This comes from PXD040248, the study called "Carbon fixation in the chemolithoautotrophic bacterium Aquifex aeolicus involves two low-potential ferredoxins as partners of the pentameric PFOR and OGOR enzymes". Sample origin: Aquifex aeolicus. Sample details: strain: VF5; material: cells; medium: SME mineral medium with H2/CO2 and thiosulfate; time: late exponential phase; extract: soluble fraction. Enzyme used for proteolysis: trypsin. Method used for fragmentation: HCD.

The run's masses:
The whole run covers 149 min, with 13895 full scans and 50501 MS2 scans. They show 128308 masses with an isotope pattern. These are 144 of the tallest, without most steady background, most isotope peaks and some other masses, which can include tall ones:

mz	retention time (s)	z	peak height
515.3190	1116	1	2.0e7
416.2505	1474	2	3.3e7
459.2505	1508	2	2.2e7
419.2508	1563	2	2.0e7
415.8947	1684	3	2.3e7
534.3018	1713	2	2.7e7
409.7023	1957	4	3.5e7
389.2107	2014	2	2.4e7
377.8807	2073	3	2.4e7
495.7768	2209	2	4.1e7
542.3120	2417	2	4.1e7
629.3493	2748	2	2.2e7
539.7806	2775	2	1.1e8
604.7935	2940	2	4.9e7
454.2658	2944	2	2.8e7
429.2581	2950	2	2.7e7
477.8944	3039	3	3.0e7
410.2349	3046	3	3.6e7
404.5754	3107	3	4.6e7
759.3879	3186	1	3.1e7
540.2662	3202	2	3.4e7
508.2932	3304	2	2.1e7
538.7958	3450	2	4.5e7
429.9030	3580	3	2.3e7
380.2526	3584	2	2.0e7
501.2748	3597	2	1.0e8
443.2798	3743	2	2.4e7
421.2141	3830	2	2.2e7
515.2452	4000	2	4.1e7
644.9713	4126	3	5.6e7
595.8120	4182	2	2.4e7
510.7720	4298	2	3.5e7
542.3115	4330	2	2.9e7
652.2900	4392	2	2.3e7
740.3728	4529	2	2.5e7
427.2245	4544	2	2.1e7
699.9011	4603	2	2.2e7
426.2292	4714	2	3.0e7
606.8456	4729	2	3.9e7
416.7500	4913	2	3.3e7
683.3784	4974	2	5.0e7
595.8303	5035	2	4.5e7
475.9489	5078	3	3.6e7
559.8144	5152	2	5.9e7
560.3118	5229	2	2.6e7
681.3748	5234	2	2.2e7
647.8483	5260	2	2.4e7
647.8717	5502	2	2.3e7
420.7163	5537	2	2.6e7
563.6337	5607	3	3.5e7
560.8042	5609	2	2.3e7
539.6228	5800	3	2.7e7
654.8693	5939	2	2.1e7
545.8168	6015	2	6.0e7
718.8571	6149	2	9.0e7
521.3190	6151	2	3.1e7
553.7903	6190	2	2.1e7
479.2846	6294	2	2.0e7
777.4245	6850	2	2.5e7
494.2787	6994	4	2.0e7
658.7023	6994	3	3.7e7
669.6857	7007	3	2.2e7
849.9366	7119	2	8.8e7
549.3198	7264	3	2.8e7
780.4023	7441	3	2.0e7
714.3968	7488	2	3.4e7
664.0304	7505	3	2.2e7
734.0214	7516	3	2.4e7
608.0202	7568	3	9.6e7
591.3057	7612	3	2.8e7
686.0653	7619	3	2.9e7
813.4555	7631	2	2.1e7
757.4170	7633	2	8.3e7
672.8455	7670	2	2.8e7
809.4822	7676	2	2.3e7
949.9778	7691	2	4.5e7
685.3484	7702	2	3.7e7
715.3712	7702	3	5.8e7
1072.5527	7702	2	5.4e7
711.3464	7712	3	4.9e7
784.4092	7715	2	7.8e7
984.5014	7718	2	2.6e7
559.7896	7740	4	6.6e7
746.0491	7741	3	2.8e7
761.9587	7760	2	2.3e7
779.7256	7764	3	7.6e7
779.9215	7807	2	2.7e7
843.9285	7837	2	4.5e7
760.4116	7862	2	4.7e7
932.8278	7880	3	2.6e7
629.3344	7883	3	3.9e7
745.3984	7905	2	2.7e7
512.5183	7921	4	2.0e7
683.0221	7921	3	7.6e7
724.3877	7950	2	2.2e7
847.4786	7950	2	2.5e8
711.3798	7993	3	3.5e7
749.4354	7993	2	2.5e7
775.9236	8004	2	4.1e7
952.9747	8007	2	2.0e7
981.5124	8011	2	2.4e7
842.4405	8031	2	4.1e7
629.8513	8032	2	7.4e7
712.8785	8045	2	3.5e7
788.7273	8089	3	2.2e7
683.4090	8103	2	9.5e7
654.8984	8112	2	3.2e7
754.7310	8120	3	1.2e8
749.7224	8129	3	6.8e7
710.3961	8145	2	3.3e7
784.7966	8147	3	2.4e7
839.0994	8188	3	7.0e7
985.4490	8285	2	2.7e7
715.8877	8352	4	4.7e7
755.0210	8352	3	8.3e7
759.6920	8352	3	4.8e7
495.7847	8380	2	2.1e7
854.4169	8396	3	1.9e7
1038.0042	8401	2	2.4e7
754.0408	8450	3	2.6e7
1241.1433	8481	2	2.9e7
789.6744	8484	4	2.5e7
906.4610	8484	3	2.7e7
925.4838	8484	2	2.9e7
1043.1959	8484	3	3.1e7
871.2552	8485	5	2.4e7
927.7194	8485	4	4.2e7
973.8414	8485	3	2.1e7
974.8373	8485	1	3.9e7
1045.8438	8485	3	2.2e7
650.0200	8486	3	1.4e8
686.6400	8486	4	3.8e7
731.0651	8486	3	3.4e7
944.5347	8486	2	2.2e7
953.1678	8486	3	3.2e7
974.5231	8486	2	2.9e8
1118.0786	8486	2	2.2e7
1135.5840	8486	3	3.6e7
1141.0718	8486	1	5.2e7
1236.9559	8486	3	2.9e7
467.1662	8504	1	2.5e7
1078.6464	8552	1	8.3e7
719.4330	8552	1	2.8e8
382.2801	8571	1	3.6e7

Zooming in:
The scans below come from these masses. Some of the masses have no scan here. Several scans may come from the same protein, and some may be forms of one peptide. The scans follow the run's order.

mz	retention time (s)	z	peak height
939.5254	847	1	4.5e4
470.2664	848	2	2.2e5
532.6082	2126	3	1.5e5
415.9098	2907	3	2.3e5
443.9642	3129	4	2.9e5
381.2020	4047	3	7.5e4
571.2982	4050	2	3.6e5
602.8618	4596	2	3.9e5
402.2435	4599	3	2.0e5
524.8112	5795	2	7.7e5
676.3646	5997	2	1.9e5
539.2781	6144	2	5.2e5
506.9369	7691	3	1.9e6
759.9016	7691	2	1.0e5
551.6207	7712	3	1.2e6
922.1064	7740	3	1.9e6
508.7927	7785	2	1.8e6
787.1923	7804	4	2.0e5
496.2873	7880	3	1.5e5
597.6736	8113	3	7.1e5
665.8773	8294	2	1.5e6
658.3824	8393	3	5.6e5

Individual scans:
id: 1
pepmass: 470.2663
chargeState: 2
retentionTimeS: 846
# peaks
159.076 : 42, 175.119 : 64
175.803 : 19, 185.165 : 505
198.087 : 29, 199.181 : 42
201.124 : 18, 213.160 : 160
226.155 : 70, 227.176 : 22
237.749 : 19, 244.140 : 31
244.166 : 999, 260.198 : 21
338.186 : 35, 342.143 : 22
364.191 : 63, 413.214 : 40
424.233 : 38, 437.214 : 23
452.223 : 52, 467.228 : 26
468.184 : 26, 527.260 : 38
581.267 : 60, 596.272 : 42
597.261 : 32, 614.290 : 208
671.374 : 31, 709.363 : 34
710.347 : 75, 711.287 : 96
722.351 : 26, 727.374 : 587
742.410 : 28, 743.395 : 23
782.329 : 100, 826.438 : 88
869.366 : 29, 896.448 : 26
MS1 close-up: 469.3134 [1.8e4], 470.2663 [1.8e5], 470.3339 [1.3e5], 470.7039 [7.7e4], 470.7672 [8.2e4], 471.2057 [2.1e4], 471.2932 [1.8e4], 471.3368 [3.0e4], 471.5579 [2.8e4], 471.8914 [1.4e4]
Ion assignments: a2 185.17; int IS 201.12; b2 213.16; y6++ 364.19; y3 413.21; int ISNH 452.22; int SNHE 468.18; y4 527.26; y5-NH3 597.26; y5 614.29; y6-H2O 709.36; y6-NH3 710.35; y6 727.37; y7 826.44
Best hit: LVISNHEK - 99%

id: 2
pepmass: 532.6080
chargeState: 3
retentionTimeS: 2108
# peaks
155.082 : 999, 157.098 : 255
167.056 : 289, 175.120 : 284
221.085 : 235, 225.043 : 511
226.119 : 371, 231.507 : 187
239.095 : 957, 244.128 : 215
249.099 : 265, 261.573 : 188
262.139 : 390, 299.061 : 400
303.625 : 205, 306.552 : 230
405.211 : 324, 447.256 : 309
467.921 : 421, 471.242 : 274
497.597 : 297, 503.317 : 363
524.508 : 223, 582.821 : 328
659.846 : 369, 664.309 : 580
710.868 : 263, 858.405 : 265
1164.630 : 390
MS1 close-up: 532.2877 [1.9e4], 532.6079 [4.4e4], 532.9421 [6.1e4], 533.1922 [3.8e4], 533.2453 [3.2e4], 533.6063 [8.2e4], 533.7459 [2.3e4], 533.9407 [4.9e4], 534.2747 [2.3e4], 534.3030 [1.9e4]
Ion assignments: no assignments
Best hit: no peptide assigned

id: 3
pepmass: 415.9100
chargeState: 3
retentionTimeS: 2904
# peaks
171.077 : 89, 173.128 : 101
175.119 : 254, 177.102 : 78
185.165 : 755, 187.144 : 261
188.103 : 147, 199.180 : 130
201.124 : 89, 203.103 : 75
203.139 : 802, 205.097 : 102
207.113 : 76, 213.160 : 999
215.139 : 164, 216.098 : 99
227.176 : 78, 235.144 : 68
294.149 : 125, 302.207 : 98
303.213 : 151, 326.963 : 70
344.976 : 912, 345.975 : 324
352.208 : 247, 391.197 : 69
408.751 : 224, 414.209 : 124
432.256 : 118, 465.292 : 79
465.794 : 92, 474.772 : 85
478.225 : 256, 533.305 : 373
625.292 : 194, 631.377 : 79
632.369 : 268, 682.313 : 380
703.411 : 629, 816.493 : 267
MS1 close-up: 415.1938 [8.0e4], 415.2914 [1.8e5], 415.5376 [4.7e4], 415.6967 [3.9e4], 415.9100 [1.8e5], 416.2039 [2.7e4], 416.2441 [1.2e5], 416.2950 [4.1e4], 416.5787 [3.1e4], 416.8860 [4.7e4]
Ion assignments: y1 175.12; a2 188.10; b2 216.10; y2 303.21; y6++ 352.21; y7++ 408.75; y3 432.26; y8++ 465.29; y8++ iso1 465.79; y4 533.31; y5 632.37; y6 703.41; y7 816.49
Best hit: NTTLIAVTEKR - 99%

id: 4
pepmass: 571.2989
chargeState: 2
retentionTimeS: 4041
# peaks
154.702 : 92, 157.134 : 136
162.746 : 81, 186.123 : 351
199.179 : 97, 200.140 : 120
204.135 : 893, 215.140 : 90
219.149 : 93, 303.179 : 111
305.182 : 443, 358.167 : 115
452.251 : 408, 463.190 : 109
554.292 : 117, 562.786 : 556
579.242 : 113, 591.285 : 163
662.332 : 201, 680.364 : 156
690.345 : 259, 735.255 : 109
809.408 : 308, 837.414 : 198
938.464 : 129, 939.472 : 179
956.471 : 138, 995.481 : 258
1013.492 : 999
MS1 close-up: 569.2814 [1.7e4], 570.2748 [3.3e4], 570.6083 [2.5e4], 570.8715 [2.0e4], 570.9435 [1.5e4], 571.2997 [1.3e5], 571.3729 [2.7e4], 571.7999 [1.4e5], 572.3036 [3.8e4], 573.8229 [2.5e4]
Ion assignments: b2 186.12; y2 204.14; y3 305.18; y4 452.25; p-NH3++ 562.79; b5 591.29; y6 680.36; b6 690.35; y7 809.41; b7 837.41; b8 938.46; y8 956.47; b9 995.48; y9 1013.49
Best hit: KGFEEVFTGK - 99%

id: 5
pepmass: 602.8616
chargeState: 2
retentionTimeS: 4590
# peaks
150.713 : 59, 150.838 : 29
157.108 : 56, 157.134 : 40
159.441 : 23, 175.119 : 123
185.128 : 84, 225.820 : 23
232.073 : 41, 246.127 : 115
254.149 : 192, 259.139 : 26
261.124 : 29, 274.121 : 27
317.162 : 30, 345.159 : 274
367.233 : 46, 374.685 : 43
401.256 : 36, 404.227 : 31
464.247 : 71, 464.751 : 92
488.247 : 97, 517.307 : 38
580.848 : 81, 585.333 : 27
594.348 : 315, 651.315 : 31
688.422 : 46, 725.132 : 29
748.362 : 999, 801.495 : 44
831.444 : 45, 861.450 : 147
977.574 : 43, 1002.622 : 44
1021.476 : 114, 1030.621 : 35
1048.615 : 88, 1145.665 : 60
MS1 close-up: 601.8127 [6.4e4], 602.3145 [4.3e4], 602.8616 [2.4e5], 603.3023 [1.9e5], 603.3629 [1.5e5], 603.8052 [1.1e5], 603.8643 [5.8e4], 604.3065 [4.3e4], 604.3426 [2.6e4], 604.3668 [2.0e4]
Ion assignments: y1-H2O 157.11; y1 175.12; y2-NH3 259.14; b7++ 401.26; y3 404.23; y4 517.31; p-NH3++ 594.35; b6 688.42; b7 801.50; y8 977.57; b9 1030.62; y9 1048.62
Best hit: RAFTLVLQTR - 99%
Another precursor seems to contribute: IAC(cam)LPYPSER (2+, m/z 603.30): b2 185.13; b3 345.16; y4 488.25; y5 651.32; y6 748.36; y7 861.45; y8 1021.48

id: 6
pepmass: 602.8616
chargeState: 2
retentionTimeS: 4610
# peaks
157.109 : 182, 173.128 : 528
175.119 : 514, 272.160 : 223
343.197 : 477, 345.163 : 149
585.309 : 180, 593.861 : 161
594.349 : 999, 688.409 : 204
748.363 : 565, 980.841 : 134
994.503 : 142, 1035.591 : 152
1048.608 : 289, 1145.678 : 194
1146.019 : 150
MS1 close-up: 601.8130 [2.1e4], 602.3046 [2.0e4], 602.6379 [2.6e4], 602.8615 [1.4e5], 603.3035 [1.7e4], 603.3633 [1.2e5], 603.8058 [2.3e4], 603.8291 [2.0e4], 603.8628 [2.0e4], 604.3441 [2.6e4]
The same precursor as scan 5 and at about the same time. Recurring here: that scan's b6, y1 and y9.
Ion assignments: y1-H2O 157.11; y1 175.12; int LQT 343.20; p-H2O++ 593.86; p-NH3++ 594.35; b6 688.41; y9 1048.61
Best hit: RAFTLVLQTR - 90%

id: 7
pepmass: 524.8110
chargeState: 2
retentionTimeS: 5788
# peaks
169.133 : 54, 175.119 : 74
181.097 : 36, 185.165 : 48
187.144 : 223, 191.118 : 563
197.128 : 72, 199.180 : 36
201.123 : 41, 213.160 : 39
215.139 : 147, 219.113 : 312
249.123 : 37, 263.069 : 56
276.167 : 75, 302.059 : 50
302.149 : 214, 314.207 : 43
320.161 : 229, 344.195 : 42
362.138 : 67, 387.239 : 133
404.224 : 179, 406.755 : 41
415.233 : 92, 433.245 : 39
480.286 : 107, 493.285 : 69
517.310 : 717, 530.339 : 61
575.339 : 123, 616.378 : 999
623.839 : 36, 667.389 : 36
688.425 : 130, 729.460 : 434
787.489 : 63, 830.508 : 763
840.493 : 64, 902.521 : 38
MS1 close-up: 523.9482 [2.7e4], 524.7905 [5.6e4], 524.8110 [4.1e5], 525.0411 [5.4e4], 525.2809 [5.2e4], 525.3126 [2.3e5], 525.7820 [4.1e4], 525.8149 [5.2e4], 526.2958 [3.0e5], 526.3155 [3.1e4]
Relative to scan 5, this peptide measures about 156.10 Da lighter. The peaks in common include that scan's y1, y3 and y4.
Ion assignments: y1 175.12; int LV-CO 185.17; int TL-CO 187.14; a2 191.12; int TL-H2O 197.13; int LV 213.16; int TL 215.14; b2 219.11; int FT 249.12; y2 276.17; b3-H2O 302.15; int TLV 314.21; b3 320.16; y3 404.22; y7-H2O++ 406.76; b4-H2O 415.23; b4 433.25; y8-H2O++ 480.29; y4 517.31; y5 616.38; y6 729.46; y7 830.51
Best hit: AFTLVLQTR - 99%

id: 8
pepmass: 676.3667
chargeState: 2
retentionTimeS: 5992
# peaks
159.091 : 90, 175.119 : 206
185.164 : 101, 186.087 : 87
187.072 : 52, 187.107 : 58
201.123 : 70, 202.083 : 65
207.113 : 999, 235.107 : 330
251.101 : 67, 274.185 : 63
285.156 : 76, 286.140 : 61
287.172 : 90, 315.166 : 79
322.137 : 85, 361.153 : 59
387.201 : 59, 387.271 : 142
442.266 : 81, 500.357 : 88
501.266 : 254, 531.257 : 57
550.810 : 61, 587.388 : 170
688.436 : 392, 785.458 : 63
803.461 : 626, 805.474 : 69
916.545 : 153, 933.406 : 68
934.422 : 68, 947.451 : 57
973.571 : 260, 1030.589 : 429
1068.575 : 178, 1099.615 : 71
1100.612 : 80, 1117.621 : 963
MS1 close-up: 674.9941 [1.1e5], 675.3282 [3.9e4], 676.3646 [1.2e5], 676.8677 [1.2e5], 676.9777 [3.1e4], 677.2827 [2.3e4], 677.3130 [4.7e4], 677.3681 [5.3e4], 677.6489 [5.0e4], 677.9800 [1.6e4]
Ion assignments: no assignments
Best hit: no peptide assigned

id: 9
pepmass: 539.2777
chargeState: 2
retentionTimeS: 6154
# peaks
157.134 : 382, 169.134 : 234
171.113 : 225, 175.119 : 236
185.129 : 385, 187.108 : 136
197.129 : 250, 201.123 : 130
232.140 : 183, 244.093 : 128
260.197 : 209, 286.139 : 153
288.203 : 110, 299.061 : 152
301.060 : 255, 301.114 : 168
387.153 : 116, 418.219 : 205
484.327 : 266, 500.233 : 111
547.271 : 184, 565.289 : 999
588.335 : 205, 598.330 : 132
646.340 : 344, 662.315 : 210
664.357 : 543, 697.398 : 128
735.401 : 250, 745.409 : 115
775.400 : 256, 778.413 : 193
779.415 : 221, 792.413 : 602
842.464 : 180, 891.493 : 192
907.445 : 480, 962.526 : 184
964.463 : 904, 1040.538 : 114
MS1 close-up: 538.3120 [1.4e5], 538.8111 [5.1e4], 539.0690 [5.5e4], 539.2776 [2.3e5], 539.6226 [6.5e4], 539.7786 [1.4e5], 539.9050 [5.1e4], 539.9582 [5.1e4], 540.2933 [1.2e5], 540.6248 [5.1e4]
Ion assignments: no assignments
Best hit: no reliable match
Part of the spectrum fits: KFEEAGIPVVGDDIK (3+, m/z 539.62): y2 260.20; y5 547.27; y6 646.34; b6 662.32; y7 745.41; b7 775.40; y8 842.46

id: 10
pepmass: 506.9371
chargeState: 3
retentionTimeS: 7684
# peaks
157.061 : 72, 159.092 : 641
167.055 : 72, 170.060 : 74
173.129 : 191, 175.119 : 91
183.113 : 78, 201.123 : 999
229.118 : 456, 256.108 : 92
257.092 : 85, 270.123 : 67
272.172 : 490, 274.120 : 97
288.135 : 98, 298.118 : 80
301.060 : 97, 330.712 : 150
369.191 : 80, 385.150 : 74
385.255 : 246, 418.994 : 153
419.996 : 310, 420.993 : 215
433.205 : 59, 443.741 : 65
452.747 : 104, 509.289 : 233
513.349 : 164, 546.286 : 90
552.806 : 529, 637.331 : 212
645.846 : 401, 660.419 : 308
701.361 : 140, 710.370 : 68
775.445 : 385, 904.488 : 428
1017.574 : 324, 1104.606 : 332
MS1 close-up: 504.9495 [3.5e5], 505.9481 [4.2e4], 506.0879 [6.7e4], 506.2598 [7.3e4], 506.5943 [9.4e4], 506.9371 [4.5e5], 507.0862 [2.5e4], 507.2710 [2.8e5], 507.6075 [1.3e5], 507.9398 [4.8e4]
Ion assignments: W immonium 159.09; y1 175.12; a2 201.12; b2 229.12; int WS-H2O 256.11; y2 272.17; int WS 274.12; y5++ 330.71; y3 385.26; y7-H2O++ 443.74; y7++ 452.75; y8++ 509.29; y4 513.35; y9++ 552.81; y10-NH3++ 637.33; y10++ 645.85; y5 660.42; y11-H2O++ 701.36; y11++ 710.37; y6 775.45; y7 904.49; y8 1017.57; y9 1104.61
Best hit: VEWSLEDFKIPR - 99%

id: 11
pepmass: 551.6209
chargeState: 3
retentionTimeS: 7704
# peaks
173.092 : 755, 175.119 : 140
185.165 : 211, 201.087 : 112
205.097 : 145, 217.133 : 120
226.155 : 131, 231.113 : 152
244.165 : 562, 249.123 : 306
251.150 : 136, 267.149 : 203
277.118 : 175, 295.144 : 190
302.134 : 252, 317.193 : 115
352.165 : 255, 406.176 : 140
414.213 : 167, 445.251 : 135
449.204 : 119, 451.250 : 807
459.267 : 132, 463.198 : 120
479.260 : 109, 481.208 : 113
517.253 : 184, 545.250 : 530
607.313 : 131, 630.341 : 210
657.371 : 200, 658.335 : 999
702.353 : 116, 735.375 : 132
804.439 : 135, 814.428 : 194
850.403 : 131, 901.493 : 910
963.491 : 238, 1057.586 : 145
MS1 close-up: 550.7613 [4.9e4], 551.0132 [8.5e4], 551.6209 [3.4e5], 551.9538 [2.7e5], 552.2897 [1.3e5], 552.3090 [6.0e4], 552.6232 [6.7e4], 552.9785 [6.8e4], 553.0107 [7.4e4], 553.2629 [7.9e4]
Ion assignments: b2 173.09; y2-H2O 226.16; y2 244.17; b3 302.13; int FFG 352.17; int YHI 414.21; b4 449.20; y7++ 451.25; int EFFG 481.21; int PFYH 545.25; y5 657.37; int PFYHI 658.34; y6 804.44; y7 901.49; y9 1057.59
Best hit: TAEFFGVPFYHIPK - 99%

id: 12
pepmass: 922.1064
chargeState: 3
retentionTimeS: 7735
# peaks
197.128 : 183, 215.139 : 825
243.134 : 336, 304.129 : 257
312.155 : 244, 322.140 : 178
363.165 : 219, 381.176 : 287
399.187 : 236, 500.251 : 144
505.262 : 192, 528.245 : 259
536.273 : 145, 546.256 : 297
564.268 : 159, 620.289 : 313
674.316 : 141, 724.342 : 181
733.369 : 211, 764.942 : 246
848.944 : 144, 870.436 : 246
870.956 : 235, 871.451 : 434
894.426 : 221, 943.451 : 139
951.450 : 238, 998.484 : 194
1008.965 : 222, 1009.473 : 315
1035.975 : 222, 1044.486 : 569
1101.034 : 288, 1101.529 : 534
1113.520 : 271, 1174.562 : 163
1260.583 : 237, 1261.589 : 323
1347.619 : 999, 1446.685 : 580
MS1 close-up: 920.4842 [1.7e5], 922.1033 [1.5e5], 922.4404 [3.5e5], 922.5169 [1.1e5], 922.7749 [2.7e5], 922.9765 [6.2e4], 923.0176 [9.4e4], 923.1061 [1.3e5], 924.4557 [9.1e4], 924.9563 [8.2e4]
Ion assignments: a2 215.14; b2 243.13; int SSF-H2O 304.13; b3-H2O 312.16; int SSF 322.14; b4-H2O 399.19; y4 505.26; a5 536.27; b5-H2O 546.26; b5 564.27; y5 620.29; y11++ 674.32; y6 733.37; y7 870.44; y16++ 894.43; y17++ 951.45; y8 998.48; y18++ 1008.97; y18++ iso1 1009.47; y19-NH3++ 1035.98; y19++ 1044.49; y20++ 1101.03; y20++ iso1 1101.53; y9 1113.52; y21++ 1174.56; y10 1260.58; y23++ 1261.59; y11 1347.62; y12 1446.69
Best hit: EISSFIADNGGNIVSFDQHIDEQTK - 99%

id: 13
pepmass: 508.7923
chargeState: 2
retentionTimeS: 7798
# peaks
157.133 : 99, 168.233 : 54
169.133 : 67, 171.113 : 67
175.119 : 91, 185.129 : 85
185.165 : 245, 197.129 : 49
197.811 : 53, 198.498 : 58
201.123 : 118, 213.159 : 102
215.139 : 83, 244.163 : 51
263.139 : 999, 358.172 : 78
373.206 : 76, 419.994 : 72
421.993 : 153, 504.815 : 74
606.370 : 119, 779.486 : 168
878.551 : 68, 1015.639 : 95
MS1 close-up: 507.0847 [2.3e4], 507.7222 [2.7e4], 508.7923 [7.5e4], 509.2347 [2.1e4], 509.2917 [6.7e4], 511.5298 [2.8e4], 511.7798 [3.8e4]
Ion assignments: no assignments
Best hit: not identified

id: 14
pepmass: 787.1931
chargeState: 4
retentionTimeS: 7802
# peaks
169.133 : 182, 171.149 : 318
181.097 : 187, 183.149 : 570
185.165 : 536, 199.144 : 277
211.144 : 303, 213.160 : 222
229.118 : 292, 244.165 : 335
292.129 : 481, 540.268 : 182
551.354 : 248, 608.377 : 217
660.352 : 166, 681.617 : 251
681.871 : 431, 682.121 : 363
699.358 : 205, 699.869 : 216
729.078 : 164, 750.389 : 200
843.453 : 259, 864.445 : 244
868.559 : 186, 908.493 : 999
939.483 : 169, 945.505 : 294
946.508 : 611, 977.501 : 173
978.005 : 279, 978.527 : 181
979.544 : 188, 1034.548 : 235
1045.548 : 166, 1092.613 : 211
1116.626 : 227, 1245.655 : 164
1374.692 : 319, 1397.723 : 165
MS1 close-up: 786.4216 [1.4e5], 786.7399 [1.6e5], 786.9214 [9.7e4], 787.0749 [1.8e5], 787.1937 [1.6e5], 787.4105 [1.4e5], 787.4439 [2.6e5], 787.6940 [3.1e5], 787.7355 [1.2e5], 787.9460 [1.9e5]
Ion assignments: no assignments
Best hit: none found

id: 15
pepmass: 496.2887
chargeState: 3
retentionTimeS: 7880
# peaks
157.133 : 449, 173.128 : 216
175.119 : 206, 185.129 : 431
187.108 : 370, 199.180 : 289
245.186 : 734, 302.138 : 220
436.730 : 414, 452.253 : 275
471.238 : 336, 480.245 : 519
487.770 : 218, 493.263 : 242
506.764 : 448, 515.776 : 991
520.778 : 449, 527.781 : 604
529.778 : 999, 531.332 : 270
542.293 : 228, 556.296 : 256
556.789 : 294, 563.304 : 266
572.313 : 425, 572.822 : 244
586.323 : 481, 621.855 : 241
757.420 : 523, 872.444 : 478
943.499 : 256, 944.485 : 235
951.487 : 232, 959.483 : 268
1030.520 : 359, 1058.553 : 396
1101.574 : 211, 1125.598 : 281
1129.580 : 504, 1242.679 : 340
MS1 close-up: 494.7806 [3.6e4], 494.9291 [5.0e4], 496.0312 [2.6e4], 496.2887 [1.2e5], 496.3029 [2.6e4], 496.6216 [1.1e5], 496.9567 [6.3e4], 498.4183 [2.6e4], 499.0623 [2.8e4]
Ion assignments: y2 245.19; int DSV 302.14; b7++ 436.73; b8-H2O++ 471.24; b8++ 480.25; b9-H2O++ 520.78; b9++ 529.78; b10++ 586.32; b6 757.42; b7 872.44; b8 959.48; b9 1058.55; b11 1242.68
Best hit: RTKEEIDSVLALL - 99%

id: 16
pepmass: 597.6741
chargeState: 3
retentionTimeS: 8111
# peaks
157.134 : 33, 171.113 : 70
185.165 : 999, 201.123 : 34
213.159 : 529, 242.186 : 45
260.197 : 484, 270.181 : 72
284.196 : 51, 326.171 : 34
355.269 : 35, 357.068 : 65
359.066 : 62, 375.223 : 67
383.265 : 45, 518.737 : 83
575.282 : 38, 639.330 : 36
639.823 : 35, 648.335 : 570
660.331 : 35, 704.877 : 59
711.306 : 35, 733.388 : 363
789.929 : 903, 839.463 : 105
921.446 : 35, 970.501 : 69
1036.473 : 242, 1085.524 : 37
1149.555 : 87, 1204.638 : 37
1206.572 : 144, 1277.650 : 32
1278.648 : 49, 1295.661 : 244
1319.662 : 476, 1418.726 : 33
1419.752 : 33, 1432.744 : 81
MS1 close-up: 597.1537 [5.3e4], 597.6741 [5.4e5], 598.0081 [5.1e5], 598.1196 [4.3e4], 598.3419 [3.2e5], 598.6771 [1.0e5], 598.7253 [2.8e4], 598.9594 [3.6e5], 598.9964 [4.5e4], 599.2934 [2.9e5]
Ion assignments: int LG 171.11; a2 185.17; b2 213.16; y2-H2O 242.19; y2 260.20; int VLG 270.18; int LGL 284.20; int PLD 326.17; a4 355.27; y3 375.22; b4 383.27; y10-H2O++ 639.33; y10-NH3++ 639.82; y10++ 648.34; y11++ 704.88; y12++ 733.39; y13++ 789.93; y14++ 839.46; y7 970.50; y8 1085.52; y10-H2O 1277.65; y10-H2O iso1 1278.65; y10 1295.66
Best hit: IVLGLPLDRFYEDLK - 99%

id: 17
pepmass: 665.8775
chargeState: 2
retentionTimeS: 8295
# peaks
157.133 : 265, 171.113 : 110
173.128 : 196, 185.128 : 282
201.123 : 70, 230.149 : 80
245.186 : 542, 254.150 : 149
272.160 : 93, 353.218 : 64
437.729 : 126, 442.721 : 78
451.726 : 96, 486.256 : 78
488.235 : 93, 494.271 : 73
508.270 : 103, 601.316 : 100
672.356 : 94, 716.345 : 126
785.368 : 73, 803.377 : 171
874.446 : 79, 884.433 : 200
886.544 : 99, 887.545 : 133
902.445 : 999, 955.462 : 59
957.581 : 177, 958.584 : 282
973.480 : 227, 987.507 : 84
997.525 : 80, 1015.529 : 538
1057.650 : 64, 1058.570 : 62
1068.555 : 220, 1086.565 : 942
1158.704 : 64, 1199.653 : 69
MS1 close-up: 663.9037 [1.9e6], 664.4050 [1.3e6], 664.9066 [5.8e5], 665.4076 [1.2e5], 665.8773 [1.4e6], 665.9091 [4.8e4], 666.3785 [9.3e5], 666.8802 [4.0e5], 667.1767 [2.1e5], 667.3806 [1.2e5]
Against scan 15, this peptide measures about 156.10 Da lighter. Recurring here: that scan's y2. Shifted by that mass, divided by the ion's charge: scan 15's b6 to 601.32 (b5 here), b7 to 716.35 (b6 here), b8 to 803.38 (b7 here), b9 to 902.45 (b8 here), b9++ to 451.73 (b8++ here).
Ion assignments: int LA-CO 157.13; int LA 185.13; b2 230.15; y2 245.19; b8-H2O++ 442.72; b8++ 451.73; b4 488.24; b9++ 508.27; b5 601.32; b6 716.35; b7-H2O 785.37; b7 803.38; a8 874.45; b8-H2O 884.43; b8 902.45; b9-H2O 997.53; b9 1015.53; a10 1058.57; b10-H2O 1068.56; b10 1086.57; b11 1199.65
Best hit: TKEEIDSVLALL - 99%

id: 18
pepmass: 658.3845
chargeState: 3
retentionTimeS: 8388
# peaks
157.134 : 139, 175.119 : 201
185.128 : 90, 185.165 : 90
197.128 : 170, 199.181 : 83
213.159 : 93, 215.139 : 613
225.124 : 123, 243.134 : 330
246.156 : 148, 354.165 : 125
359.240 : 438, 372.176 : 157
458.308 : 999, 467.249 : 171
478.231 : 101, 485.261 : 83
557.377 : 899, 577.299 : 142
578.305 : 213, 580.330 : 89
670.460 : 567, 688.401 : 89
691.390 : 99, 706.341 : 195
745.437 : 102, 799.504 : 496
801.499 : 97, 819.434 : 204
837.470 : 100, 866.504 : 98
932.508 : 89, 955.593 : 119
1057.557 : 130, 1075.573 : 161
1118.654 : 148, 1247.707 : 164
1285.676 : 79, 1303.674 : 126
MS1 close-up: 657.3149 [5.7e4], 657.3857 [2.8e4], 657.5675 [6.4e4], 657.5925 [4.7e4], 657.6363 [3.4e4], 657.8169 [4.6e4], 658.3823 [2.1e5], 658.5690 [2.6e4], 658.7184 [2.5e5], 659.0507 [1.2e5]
Ion assignments: int LA-CO 157.13; y1 175.12; int LA 185.13; int LV-CO 185.17; int LV 213.16; a2 215.14; b2-H2O 225.12; b2 243.13; y2 246.16; b3-H2O 354.17; y3 359.24; b3 372.18; y4 458.31; b4-H2O 467.25; int KEYG 478.23; b4 485.26; y5 557.38; b5-H2O 580.33; y6 670.46; y12++ 688.40; y7 799.50; b7-H2O 837.47; y9 955.59; b9-H2O 1057.56; b9 1075.57; y10 1118.65; y11 1247.71; b11-H2O 1285.68; b11 1303.67
Best hit: ELELLKEYGVELVVLAR - 99%

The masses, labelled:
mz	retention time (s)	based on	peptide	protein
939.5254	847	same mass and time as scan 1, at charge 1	LVISNHEK	purU
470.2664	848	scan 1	LVISNHEK	purU
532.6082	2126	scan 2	no label	-
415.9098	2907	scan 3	NTTLIAVTEKR	gcvPA
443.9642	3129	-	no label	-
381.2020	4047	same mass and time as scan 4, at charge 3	KGFEEVFTGK	gcvPA
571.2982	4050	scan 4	KGFEEVFTGK	gcvPA
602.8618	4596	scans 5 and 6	RAFTLVLQTR	gcvPA
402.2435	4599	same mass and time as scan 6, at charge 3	RAFTLVLQTR	gcvPA
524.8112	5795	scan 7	AFTLVLQTR	gcvPA
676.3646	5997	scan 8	no label	-
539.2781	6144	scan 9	no label	-
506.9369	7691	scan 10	VEWSLEDFKIPR	purU
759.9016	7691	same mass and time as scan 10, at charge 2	VEWSLEDFKIPR	purU
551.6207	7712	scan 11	TAEFFGVPFYHIPK	purU
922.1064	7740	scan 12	EISSFIADNGGNIVSFDQHIDEQTK	purU
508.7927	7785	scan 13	no label	-
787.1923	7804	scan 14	no label	-
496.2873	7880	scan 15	RTKEEIDSVLALL	gcvPA
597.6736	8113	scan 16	IVLGLPLDRFYEDLK	gcvPA
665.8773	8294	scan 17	TKEEIDSVLALL	gcvPA
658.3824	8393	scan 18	ELELLKEYGVELVVLAR	purU

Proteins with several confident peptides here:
- Scans 1, 10, 11, 12 and 18: 5 peptides of Formyltetrahydrofolate deformylase (purU, O67681). These scans cover residues 19-43, 49-60, 118-125, 129-142 and 154-170 of its 283 residues.
- Scans 3, 4, 5, 6, 7, 15, 16 and 17: 7 peptides of Probable glycine dehydrogenase (decarboxylating) subunit 1 (gcvPA, O67193). These scans cover residues 303-312, 369-378 and 402-439 of its 439 residues.